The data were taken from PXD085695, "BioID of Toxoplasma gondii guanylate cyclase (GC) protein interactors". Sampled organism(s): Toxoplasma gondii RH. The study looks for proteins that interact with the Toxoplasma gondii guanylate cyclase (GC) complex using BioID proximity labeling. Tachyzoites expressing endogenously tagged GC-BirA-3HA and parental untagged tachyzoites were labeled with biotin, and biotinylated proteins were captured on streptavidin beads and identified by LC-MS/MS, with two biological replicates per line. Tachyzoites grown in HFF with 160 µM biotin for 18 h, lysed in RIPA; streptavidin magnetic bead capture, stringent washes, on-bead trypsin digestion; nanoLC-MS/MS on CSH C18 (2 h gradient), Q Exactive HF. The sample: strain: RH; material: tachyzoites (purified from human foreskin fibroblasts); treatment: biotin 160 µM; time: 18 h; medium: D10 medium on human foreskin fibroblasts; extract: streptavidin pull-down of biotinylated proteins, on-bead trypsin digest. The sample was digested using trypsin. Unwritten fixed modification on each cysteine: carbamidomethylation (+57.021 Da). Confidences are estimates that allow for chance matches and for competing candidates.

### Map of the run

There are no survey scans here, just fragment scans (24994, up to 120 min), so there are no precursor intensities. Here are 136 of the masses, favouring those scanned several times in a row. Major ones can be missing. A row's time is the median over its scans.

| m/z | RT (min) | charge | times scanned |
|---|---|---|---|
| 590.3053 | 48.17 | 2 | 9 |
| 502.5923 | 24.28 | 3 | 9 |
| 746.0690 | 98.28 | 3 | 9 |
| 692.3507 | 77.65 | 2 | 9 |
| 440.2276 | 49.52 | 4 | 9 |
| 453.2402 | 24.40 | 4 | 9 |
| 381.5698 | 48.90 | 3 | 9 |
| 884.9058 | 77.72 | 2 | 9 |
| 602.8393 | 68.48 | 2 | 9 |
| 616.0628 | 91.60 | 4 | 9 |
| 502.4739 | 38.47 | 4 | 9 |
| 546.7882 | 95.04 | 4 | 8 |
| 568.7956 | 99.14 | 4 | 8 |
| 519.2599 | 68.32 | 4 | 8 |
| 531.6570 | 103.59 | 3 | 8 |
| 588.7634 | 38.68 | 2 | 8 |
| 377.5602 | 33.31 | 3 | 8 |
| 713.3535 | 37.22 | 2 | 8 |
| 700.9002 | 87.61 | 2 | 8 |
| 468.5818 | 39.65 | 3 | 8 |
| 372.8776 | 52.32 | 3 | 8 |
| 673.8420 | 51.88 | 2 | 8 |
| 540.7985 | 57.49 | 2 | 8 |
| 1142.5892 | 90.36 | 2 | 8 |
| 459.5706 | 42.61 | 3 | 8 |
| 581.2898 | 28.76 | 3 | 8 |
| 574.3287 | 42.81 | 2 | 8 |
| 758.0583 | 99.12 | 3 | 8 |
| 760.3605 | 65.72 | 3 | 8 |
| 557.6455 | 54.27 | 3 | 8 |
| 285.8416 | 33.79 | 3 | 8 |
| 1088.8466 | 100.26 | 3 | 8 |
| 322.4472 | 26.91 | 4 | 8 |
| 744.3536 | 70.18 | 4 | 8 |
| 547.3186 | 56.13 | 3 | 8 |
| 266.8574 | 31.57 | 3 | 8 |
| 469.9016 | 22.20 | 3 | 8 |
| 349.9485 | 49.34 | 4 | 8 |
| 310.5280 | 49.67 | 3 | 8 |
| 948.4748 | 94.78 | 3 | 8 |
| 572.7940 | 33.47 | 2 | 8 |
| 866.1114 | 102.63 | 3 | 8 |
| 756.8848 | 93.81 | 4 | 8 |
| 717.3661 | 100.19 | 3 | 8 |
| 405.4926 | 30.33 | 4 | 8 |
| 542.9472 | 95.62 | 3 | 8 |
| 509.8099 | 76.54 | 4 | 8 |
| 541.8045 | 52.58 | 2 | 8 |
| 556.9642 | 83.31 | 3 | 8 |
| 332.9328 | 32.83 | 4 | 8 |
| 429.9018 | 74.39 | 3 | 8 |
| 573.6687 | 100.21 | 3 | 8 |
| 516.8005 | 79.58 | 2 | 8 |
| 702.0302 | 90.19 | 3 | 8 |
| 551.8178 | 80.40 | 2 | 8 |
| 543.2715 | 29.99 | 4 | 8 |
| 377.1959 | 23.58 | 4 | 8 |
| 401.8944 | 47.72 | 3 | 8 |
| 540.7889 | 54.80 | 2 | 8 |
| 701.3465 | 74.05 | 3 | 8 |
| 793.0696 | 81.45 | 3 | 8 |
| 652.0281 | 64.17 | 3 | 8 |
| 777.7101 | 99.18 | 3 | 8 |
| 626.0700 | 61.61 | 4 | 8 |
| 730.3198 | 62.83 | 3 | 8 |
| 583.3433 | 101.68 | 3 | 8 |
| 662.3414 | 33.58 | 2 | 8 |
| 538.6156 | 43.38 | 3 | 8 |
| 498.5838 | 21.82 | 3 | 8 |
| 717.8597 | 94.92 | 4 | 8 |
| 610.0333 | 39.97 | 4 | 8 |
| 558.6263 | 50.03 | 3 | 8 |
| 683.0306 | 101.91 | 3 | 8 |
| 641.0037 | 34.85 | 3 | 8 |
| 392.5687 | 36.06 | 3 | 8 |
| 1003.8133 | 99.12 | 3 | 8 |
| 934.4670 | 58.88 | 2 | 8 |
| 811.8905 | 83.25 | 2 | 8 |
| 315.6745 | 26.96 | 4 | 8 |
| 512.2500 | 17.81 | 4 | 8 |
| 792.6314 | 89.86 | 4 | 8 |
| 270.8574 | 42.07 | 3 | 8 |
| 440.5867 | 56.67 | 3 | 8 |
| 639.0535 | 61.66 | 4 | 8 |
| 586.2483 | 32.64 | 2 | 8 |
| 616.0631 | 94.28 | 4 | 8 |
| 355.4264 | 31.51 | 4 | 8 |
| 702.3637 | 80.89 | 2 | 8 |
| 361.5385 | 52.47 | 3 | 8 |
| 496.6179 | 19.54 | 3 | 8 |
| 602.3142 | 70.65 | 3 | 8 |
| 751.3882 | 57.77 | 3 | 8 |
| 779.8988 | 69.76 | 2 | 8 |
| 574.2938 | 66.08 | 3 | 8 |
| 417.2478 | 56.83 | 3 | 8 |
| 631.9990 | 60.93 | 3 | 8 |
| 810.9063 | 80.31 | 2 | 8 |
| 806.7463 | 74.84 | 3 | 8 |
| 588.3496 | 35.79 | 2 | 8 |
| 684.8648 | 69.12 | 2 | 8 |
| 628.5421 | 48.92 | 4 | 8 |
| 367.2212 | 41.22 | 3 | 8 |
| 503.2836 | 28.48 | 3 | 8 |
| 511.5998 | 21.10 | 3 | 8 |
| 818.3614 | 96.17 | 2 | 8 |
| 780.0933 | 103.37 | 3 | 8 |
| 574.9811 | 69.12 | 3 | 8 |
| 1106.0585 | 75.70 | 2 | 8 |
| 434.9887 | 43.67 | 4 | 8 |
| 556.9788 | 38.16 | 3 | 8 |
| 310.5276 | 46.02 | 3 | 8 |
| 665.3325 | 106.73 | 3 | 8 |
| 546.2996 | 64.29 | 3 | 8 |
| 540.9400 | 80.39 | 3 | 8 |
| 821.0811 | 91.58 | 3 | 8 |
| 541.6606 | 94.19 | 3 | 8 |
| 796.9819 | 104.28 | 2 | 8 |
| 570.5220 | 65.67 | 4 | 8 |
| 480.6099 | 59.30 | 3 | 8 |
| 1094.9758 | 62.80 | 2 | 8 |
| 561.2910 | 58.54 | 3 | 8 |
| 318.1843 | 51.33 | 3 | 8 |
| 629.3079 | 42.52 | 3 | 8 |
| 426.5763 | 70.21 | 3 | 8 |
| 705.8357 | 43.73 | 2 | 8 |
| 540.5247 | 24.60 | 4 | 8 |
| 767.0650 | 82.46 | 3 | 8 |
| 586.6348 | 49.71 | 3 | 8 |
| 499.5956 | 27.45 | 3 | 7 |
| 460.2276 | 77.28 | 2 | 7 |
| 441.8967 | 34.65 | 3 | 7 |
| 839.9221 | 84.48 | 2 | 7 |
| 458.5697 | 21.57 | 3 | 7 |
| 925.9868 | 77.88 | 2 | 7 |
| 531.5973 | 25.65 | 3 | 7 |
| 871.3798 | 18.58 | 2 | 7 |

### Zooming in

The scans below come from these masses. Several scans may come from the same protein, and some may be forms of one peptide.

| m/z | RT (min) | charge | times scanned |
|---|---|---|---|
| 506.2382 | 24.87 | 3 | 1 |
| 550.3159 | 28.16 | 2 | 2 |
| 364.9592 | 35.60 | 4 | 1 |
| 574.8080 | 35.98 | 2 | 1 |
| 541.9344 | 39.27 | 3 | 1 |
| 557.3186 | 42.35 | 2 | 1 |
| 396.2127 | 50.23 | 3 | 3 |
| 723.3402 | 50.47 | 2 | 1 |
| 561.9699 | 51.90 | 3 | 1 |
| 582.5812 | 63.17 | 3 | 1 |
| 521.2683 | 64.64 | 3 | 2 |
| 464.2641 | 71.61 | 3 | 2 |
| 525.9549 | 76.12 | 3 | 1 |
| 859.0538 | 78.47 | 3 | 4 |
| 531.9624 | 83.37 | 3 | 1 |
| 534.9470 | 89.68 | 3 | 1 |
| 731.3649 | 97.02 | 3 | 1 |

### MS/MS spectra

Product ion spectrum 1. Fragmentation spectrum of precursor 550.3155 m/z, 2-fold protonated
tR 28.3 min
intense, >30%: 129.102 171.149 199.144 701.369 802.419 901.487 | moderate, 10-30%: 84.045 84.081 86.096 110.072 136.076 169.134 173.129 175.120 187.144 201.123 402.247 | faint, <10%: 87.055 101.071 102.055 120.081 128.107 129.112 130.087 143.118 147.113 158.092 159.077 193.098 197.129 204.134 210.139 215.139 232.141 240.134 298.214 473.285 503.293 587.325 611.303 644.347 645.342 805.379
Putative peptide: VVVTGGNAGIGR
Confidence: 0.99
From: Oxidoreductase, short chain dehydrogenase/reductase family protein (TGRH88_048960, A0A7J6JVB1)
Fragment ions: {"171.149": "a2", "199.144": "b2", "802.419": "y9", "701.369": "y8", "901.487": "y10", "86.096": "imm(L/I)", "201.123": "int. VT", "173.129": "int. VT-CO", "175.120": "y1", "402.247": "y4", "644.347": "y7", "473.285": "y5", "232.141": "y2", "298.214": "b3", "87.055": "imm(N)", "587.325": "y6", "158.092": "y1-NH3", "129.112": "imm(R)", "159.077": "int. TG"}

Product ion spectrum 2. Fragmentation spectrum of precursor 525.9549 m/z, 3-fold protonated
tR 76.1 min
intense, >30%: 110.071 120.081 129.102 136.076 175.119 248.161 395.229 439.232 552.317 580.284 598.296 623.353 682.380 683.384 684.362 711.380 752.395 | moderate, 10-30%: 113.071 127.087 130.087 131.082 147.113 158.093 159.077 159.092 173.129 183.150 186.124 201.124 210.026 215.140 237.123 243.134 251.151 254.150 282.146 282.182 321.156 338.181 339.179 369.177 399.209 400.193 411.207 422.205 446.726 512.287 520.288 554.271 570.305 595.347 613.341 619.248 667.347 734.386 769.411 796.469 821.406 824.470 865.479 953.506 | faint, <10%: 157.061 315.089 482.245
Putative peptide: RGEGPTLIEALTYR
Confidence: 0.99
From: Pyruvate dehydrogenase E1 component subunit alpha (BN1205_006220, B9QC91)
Fragment ions: {"752.395": "y6", "711.380": "b7", "683.384": "a7", "623.353": "y5", "175.119": "y1", "580.284": "b6-H2O", "598.296": "b6", "136.076": "imm(Y)", "439.232": "y3", "552.317": "y4", "865.479": "y7", "796.469": "a8", "734.386": "y6-H2O", "824.470": "b8", "338.181": "y2", "215.140": "int. TL", "321.156": "y2-NH3", "243.134": "int. IE", "400.193": "b4", "158.093": "y1-NH3", "953.506": "b9", "422.205": "y3-NH3"}

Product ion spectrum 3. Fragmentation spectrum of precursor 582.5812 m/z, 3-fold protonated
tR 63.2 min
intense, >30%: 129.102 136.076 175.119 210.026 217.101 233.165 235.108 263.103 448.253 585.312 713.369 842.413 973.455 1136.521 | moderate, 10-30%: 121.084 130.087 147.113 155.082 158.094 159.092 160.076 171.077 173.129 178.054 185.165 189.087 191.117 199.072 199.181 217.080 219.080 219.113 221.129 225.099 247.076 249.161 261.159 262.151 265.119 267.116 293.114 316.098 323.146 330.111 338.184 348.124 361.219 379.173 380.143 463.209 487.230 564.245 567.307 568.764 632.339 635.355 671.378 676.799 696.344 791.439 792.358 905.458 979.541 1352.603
Putative peptide: FDMSEYMEQHSVSR
Confidence: 0.99
From: Heat shock protein, putative (BN1205_076550, A0A0F7V187)
Fragment ions: {"136.076": "imm(Y)", "842.413": "y7", "585.312": "y5", "263.103": "b2", "175.119": "y1", "973.455": "y8", "235.108": "a2", "448.253": "y4", "713.369": "y6", "1136.521": "y9", "568.764": "y9 2+", "219.080": "int. MS", "262.151": "y2", "380.143": "int. SEY", "330.111": "int. MSE-H2O", "361.219": "y3", "487.230": "y8 2+", "676.799": "y11 2+", "696.344": "y6-NH3", "1352.603": "y11", "158.094": "y1-NH3", "225.099": "int. HS", "348.124": "int. MSE", "247.076": "int. DM", "265.119": "int. EY-CO", "293.114": "int. EY"}

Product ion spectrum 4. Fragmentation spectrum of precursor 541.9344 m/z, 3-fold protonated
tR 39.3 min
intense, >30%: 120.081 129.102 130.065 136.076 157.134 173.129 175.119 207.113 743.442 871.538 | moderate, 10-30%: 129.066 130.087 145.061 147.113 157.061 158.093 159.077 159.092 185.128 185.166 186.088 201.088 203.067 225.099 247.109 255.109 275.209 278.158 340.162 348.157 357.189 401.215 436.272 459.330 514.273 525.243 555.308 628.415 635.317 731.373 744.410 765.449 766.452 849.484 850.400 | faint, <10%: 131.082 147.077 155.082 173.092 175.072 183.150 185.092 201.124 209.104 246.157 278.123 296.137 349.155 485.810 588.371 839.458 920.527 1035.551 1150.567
Putative peptide: IASSDDDANFEALKK
Confidence: 0.99
From: Heat shock protein, putative (BN1205_076550, A0A0F7V187)
Fragment ions: {"129.102": "y1-H2O", "120.081": "imm(F)", "157.134": "a2", "147.113": "y1", "185.128": "b2", "849.484": "y7", "275.209": "y2", "130.087": "y1-NH3", "459.330": "y4", "920.527": "y8", "588.371": "y5", "1035.551": "y9", "1150.567": "y10"}

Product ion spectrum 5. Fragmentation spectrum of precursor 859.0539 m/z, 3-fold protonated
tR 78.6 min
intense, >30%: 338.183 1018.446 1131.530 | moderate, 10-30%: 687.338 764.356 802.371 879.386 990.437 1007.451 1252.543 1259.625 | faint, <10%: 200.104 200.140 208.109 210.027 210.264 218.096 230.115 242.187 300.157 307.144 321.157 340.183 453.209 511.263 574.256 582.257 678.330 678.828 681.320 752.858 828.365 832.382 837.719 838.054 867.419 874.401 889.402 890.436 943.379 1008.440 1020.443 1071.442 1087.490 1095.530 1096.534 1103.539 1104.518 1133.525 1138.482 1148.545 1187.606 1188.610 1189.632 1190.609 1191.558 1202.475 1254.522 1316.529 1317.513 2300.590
Putative peptide: SDQSRLDSELKNMQDM(+15.99)VEDYR
Confidence: 0.99
Fragment ions: {"338.183": "y2", "1018.446": "b9", "1131.530": "b10", "802.371": "b7", "687.338": "b6", "1259.625": "b11", "764.356": "y6-CH4SO", "879.386": "y7-CH4SO", "1007.451": "y8-CH4SO", "1138.482": "y9-CH4SO", "943.379": "y7", "582.257": "y4", "1103.539": "a10", "1071.442": "y8", "1316.529": "y10", "678.828": "b12-NH3 2+", "838.054": "parent-CH4SO 3+ M+1", "828.365": "y6", "1202.475": "y9", "453.209": "y3", "681.320": "y5", "321.157": "y2-NH3", "889.402": "b8", "678.330": "b12-H2O 2+", "837.719": "parent-CH4SO 3+", "574.256": "b5", "752.858": "b13 2+", "874.401": "b15 2+", "242.187": "int. LK"}

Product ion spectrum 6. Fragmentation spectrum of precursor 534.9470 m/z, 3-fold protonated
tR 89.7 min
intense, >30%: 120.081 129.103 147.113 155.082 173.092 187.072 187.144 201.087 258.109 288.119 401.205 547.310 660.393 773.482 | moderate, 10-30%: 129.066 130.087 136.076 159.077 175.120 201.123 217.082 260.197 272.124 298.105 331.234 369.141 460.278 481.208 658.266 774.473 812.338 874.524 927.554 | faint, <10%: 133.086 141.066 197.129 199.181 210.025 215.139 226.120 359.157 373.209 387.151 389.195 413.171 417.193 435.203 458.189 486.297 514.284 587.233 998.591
Putative peptide: AEGEAEAATLISEAIK
Confidence: 0.99
From: Prohibitin (BN1205_103680, B9PP22)
Fragment ions: {"201.087": "b2", "173.092": "a2", "660.393": "y6", "547.310": "y5", "129.103": "y1-H2O", "288.119": "int. SEA", "401.205": "int. ISEA", "187.144": "int. TL-CO", "258.109": "b3", "147.113": "y1", "187.072": "int. EG", "773.482": "y7", "130.087": "y1-NH3", "272.124": "int. AEA", "874.524": "y8", "331.234": "y3", "201.123": "int. IS", "217.082": "int. SE", "260.197": "y2", "369.141": "b4-H2O", "159.077": "int. EG-CO", "658.266": "b7", "812.338": "b9-H2O", "460.278": "y4", "927.554": "y9-H2O", "587.233": "b6", "215.139": "int. TL", "458.189": "b5", "998.591": "y10-H2O", "387.151": "b4", "197.129": "int. TL-H2O", "359.157": "a4"}

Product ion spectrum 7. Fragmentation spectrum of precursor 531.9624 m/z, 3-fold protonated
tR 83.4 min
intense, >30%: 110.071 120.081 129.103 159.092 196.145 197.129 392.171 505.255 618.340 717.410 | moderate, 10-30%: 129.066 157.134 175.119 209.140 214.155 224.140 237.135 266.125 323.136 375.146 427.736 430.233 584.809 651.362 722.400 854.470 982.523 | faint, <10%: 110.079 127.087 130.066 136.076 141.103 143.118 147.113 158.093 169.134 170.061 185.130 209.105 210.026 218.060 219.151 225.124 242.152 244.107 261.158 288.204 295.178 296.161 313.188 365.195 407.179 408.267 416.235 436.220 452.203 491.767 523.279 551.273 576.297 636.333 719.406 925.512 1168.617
Putative peptide: QLALWGAHVLIGCR
Confidence: 0.99
From: Oxidoreductase, short chain dehydrogenase/reductase family protein (TGRH88_048960, A0A7J6JVB1)
Fragment ions: {"618.340": "y5", "110.071": "imm(H)", "717.410": "y6", "159.092": "imm(W)", "505.255": "y4", "392.171": "y3", "214.155": "a2", "175.119": "y1", "982.523": "y9", "722.400": "b7-H2O", "266.125": "int. GAH", "854.470": "y7", "157.134": "int. LA-CO", "427.736": "y7 2+", "584.809": "y10 2+", "430.233": "b8-H2O 2+", "375.146": "y3-NH3", "651.362": "b6-H2O", "224.140": "b2-H2O", "209.140": "int. HV-CO", "237.135": "int. HV", "129.066": "int. GA", "365.195": "int. GAHV", "242.152": "b2", "452.203": "int. WGAH", "313.188": "b3", "925.512": "y8", "225.124": "b2-NH3", "295.178": "b3-H2O", "491.767": "y9 2+", "158.093": "y1-NH3", "576.297": "y10-NH3 2+", "218.060": "int. GC", "1168.617": "y10", "408.267": "b4-H2O", "296.161": "b3-NH3", "209.105": "int. AH", "244.107": "int. WG", "185.130": "int. LA"}

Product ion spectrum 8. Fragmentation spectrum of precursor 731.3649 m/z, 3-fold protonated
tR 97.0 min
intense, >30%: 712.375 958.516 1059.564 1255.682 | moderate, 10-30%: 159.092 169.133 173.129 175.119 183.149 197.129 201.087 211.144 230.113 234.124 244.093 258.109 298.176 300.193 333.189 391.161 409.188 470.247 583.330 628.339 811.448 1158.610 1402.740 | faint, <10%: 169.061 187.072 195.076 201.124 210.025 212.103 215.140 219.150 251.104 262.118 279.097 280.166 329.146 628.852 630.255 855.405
Putative peptide: AAEGAENFFPVTFVELHGTR
Confidence: 0.99
From: Phosphatidylinositol 3-and 4-kinase domain-containing protein (BN1205_055300, A0A0F7USU0)
Fragment ions: {"1255.682": "y11", "1059.564": "y9", "712.375": "y6", "958.516": "y8", "811.448": "y7", "169.133": "int. PV-CO", "333.189": "y3", "470.247": "y4", "173.129": "int. VT-CO", "197.129": "int. PV", "628.339": "y11 2+", "258.109": "int. AEG", "201.087": "int. AE", "234.124": "int. NF-CO", "583.330": "y5", "244.093": "int. EN", "298.176": "int. PVT", "1158.610": "y10", "175.119": "y1", "409.188": "int. NFF", "1402.740": "y12", "391.161": "int. ENF", "187.072": "int. EG", "201.124": "int. VT", "329.146": "b4", "280.166": "int. PVT-H2O", "169.061": "int. EG-H2O", "262.118": "int. NF"}

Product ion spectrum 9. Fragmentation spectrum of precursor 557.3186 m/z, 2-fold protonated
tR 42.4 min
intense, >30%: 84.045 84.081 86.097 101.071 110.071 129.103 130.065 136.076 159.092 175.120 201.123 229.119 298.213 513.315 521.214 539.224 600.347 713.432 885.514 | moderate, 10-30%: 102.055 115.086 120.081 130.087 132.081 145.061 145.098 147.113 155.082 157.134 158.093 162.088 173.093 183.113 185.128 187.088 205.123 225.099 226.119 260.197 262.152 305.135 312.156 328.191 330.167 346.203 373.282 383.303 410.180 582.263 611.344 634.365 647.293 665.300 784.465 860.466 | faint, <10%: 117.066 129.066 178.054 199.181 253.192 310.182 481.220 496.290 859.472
Putative peptide: VETALSPQLR
Confidence: 0.99
From: Histone acetyltransferase GCN5, putative (BN1205_103310, A0A0F7USK8)
Fragment ions: {"86.097": "imm(L/I)", "201.123": "a2", "600.347": "y5", "84.045": "imm(E-H2O)", "713.432": "y6", "175.120": "y1", "229.119": "b2", "513.315": "y4", "885.514": "y8", "101.071": "imm(Q)", "784.465": "y7", "102.055": "imm(E)", "312.156": "b3-H2O", "330.167": "b3", "158.093": "y1-NH3", "496.290": "y4-NH3"}

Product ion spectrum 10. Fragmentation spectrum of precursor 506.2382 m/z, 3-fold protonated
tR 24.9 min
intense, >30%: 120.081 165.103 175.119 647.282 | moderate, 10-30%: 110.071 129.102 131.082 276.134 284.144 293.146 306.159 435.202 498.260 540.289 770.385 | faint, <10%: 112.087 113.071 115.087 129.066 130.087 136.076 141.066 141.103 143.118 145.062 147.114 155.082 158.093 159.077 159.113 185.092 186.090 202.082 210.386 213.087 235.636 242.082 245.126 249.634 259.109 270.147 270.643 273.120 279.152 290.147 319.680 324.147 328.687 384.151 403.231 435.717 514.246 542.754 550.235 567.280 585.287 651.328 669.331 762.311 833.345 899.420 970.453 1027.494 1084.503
Putative peptide: FRGHSVADPDEMR
Confidence: 0.99
From: Pyruvate dehydrogenase E1 component subunit alpha (BN1205_006220, B9QC91)
Fragment ions: {"120.081": "imm(F)", "647.282": "y5", "175.119": "y1", "110.071": "imm(H)", "435.202": "y3", "306.159": "y2", "498.260": "b4", "284.144": "b5-H2O 2+", "293.146": "b5 2+", "585.287": "b5", "550.235": "y4", "567.280": "b5-H2O", "833.345": "y7", "249.634": "b4 2+", "213.087": "int. DP", "435.717": "b8 2+", "324.147": "y5 2+", "158.093": "y1-NH3", "185.092": "int. DP-CO", "762.311": "y6", "112.087": "imm(R-NH3)"}

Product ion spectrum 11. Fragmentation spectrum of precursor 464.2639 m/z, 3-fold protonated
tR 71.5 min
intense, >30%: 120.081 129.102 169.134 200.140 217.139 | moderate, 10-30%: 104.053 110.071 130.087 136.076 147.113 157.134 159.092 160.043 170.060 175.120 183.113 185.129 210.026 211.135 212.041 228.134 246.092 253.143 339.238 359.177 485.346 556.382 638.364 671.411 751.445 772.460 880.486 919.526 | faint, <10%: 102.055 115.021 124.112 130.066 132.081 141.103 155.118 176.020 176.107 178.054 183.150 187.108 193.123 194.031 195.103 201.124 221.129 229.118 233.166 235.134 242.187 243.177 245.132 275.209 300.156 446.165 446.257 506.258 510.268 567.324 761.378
Putative peptide: LMNIFTDAPLKK
Confidence: 0.99
From: Phosphatidylinositol 3-and 4-kinase domain-containing protein (BN1205_055300, A0A0F7USU0)
Fragment ions: {"120.081": "imm(F)", "129.102": "y1-H2O", "217.139": "a2", "485.346": "y4", "919.526": "y8", "359.177": "b3", "772.460": "y7", "104.053": "imm(M)", "147.113": "y1", "556.382": "y5", "339.238": "int. PLK", "130.087": "y1-NH3", "671.411": "y6", "275.209": "y2", "245.132": "b2", "243.177": "y4 2+"}

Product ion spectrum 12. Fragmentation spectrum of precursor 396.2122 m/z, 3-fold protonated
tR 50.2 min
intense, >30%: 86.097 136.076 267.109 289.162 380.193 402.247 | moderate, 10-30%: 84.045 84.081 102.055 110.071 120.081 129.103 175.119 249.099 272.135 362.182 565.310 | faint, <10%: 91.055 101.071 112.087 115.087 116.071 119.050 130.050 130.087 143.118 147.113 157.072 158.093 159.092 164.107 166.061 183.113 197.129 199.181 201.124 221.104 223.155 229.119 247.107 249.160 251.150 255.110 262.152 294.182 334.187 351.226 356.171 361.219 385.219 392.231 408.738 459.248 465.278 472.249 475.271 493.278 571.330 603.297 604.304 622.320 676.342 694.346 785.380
Putative peptide: EHILEYINR
Confidence: 0.99
From: Mitochondrial processing peptidase (BN1205_061100, A0A0F7V839)
Fragment ions: {"86.097": "imm(L/I)", "136.076": "imm(Y)", "289.162": "y2", "380.193": "b3", "402.247": "y3", "267.109": "b2", "175.119": "y1", "84.045": "imm(E-H2O)", "249.099": "b2-H2O", "110.071": "imm(H)", "565.310": "y4", "272.135": "y2-NH3", "102.055": "a1", "362.182": "b3-H2O", "622.320": "b5", "493.278": "b4", "251.150": "int. HI", "158.093": "y1-NH3", "112.087": "imm(R-NH3)", "604.304": "b5-H2O", "475.271": "b4-H2O", "223.155": "int. HI-CO", "385.219": "y3-NH3", "676.342": "y5-H2O", "785.380": "b6"}

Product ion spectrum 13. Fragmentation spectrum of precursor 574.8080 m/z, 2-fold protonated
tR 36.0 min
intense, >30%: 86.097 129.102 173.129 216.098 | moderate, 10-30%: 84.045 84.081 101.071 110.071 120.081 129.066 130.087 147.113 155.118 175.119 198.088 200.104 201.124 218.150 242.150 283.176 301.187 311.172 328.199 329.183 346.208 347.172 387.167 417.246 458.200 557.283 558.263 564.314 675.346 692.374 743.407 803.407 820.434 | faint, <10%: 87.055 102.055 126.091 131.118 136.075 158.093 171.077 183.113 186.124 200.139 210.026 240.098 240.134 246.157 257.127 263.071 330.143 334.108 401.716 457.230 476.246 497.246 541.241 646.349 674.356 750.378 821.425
Putative peptide: AGSLQQFAQAK
Confidence: 0.99
From: Phosphatidylinositol 3-and 4-kinase domain-containing protein (BN1205_055300, A0A0F7USU0)
Fragment ions: {"86.097": "imm(L/I)", "216.098": "b3", "129.102": "y1-H2O", "564.314": "y5", "692.374": "y6", "101.071": "a2", "218.150": "y2", "84.081": "imm(K-NH3)", "803.407": "b8", "417.246": "y4", "84.045": "imm(Q-NH3)", "329.183": "b4", "675.346": "y6-NH3", "147.113": "y1", "198.088": "b3-H2O", "129.066": "b2", "311.172": "b4-H2O", "346.208": "y3", "820.434": "y7", "328.199": "y3-H2O", "200.104": "int. AQ", "201.124": "y2-NH3", "347.172": "int. QFA", "130.087": "y1-NH3", "301.187": "a4", "120.081": "imm(F)", "242.150": "int. LQ", "200.139": "y2-H2O", "257.127": "int. QQ"}

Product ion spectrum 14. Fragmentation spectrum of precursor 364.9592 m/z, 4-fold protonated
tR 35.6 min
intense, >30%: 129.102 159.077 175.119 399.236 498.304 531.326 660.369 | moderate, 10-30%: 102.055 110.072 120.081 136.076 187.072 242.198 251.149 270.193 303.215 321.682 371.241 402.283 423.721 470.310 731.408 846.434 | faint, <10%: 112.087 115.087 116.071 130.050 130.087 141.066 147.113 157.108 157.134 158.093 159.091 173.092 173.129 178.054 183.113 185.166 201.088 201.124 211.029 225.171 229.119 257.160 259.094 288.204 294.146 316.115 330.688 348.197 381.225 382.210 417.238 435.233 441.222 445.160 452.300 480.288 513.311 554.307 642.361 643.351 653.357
Putative peptide: RLEVIDAEEVKR
Confidence: 0.99
From: Mitochondrial processing peptidase (BN1205_061100, A0A0F7V839)
Fragment ions: {"399.236": "b3", "498.304": "b4", "159.077": "int. DA-CO", "175.119": "y1", "531.326": "y4", "660.369": "y5", "470.310": "a4", "423.721": "y7 2+", "371.241": "a3", "270.193": "b2", "187.072": "int. DA", "402.283": "y3", "846.434": "y7", "102.055": "imm(E)", "731.408": "y6", "303.215": "y2", "321.682": "y5-H2O 2+", "242.198": "a2", "229.119": "int. EV", "157.108": "y1-H2O", "173.092": "int. AE-CO", "201.088": "int. AE", "330.688": "y5 2+", "642.361": "y5-H2O", "257.160": "y4-H2O 2+", "112.087": "imm(R-NH3)", "513.311": "y4-H2O", "201.124": "int. EV-CO", "381.225": "b3-H2O", "316.115": "int. DAE", "259.094": "int. EE", "382.210": "b3-NH3", "158.093": "y1-NH3", "445.160": "int. DAEE"}

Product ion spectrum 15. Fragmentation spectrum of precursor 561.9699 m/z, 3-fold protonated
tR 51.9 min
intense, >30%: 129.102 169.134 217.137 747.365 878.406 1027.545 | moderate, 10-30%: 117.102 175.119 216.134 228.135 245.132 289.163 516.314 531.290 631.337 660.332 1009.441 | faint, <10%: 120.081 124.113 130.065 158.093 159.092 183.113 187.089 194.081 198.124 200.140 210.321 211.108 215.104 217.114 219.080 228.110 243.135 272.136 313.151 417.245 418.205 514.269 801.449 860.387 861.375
Putative peptide: VQVDSKPEAVDVLER
Confidence: 0.99
From: Heat shock protein, putative (BN1205_076550, A0A0F7V187)
Fragment ions: {"1027.545": "y9", "175.119": "y1", "228.135": "b2", "516.314": "y4", "631.337": "y5", "211.108": "b2-NH3", "801.449": "y7", "514.269": "y9 2+", "158.093": "y1-NH3", "417.245": "y3", "200.140": "a2"}
Likely interfering peptide: LMMSELENR [z=2] - b2 245.132, y2 289.163, y3 418.205, y4 531.290, y5 660.332, y6 747.365, y7 878.406, y8 1009.441

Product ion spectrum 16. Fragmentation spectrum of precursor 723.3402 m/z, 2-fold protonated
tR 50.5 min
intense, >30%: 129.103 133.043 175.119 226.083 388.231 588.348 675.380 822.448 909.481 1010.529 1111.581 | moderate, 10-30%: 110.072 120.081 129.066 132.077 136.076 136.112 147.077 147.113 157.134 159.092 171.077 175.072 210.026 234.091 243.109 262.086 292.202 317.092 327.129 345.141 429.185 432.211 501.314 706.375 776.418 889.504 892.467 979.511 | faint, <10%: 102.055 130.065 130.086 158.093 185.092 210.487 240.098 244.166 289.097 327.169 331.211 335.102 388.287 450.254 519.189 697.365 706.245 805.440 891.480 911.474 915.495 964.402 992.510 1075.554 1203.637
Putative peptide: SSCTTSFSSLGGVR
Confidence: 0.99
From: Phosphatidylinositol 3-and 4-kinase domain-containing protein (BN1205_055300, A0A0F7USU0)
Fragment ions: {"909.481": "y9", "133.043": "imm(C(cam))", "1010.529": "y10", "675.380": "y7", "822.448": "y8", "175.119": "y1", "1111.581": "y11", "388.231": "y4", "588.348": "y6", "317.092": "b3-H2O", "175.072": "b2", "120.081": "imm(F)", "147.077": "a2", "501.314": "y5", "262.086": "int. CT", "234.091": "int. CT-CO", "335.102": "b3", "992.510": "y10-H2O", "331.211": "y3", "158.093": "y1-NH3", "519.189": "b5-H2O"}

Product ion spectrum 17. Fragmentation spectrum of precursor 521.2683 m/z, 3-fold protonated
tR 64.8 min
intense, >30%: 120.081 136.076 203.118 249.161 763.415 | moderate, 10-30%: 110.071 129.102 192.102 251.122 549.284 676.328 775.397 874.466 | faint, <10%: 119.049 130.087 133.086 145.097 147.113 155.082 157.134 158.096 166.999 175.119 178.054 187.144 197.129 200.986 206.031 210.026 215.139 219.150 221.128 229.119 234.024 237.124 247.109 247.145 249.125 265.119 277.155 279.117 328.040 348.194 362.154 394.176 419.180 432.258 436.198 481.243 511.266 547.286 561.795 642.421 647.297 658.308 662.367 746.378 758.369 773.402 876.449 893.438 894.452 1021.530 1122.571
Putative peptide: YLYTFVVEDREK
Confidence: 0.99
From: 60S ribosomal protein L38 (BN1205_024500, B9PGY7)
Fragment ions: {"136.076": "imm(Y)", "120.081": "imm(F)", "249.161": "a2", "775.397": "y6", "129.102": "y1-H2O", "676.328": "y5", "874.466": "y7", "1021.530": "y8", "221.128": "int. TF-CO", "237.124": "int. YT-CO", "219.150": "int. FV-CO", "247.109": "int. YT-H2O", "249.125": "int. TF", "547.286": "y4", "277.155": "b2", "432.258": "y3", "265.119": "int. YT", "130.087": "y1-NH3", "147.113": "y1", "511.266": "y8 2+", "247.145": "int. FV", "229.119": "int. VE", "758.369": "y6-NH3", "348.194": "int. TFV", "561.795": "y9 2+"}

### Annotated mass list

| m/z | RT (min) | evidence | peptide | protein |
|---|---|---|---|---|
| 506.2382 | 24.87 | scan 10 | FRGHSVADPDEMR | Pyruvate dehydrogenase E1 component subunit alpha (B9QC91) |
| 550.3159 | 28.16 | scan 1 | VVVTGGNAGIGR | Oxidoreductase, short chain dehydrogenase/reductase family protein (A0A7J6JVB1) |
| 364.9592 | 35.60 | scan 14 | RLEVIDAEEVKR | Mitochondrial processing peptidase (A0A0F7V839) |
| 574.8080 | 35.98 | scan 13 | AGSLQQFAQAK | Phosphatidylinositol 3-and 4-kinase domain-containing protein (A0A0F7USU0) |
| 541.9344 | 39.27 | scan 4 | IASSDDDANFEALKK | Heat shock protein, putative (A0A0F7V187) |
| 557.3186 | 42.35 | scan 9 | VETALSPQLR | Histone acetyltransferase GCN5, putative (A0A0F7USK8) |
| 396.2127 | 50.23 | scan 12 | EHILEYINR | Mitochondrial processing peptidase (A0A0F7V839) |
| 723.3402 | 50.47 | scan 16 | SSCTTSFSSLGGVR | Phosphatidylinositol 3-and 4-kinase domain-containing protein (A0A0F7USU0) |
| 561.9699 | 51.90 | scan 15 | VQVDSKPEAVDVLER | Heat shock protein, putative (A0A0F7V187) |
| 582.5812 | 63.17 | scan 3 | FDMSEYMEQHSVSR | Heat shock protein, putative (A0A0F7V187) |
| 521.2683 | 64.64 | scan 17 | YLYTFVVEDREK | 60S ribosomal protein L38 (B9PGY7) |
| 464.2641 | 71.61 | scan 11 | LMNIFTDAPLKK | Phosphatidylinositol 3-and 4-kinase domain-containing protein (A0A0F7USU0) |
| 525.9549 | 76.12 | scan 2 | RGEGPTLIEALTYR | Pyruvate dehydrogenase E1 component subunit alpha (B9QC91) |
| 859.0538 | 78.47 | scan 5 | SDQSRLDSELKNMQDM(+15.99)VEDYR | - |
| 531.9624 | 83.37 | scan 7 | QLALWGAHVLIGCR | Oxidoreductase, short chain dehydrogenase/reductase family protein (A0A7J6JVB1) |
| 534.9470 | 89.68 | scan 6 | AEGEAEAATLISEAIK | Prohibitin (B9PP22) |
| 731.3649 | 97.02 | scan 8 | AAEGAENFFPVTFVELHGTR | Phosphatidylinositol 3-and 4-kinase domain-containing protein (A0A0F7USU0) |

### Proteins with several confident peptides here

- Scans 1 and 7: 2 peptides of Oxidoreductase, short chain dehydrogenase/reductase family protein (TGRH88_048960, A0A7J6JVB1). These scans cover residues 252-263 and 268-281 of its 666 residues.
- Scans 2 and 10: 2 peptides of Pyruvate dehydrogenase E1 component subunit alpha (BN1205_006220, B9QC91). These scans cover residues 486-512 of its 635 residues.
- Scans 3, 4 and 15: 3 peptides of Heat shock protein, putative (BN1205_076550, A0A0F7V187). These scans cover residues 148-162, 401-415 and 634-647 of its 927 residues.
- Scans 8, 11, 13 and 16: 4 peptides of Phosphatidylinositol 3-and 4-kinase domain-containing protein (BN1205_055300, A0A0F7USU0). These scans cover residues 36-55, 103-114, 290-300 and 765-778 of its 1240 residues.
- Scans 12 and 14: 2 peptides of Mitochondrial processing peptidase (BN1205_061100, A0A0F7V839). These scans cover residues 236-244 and 461-472 of its 509 residues.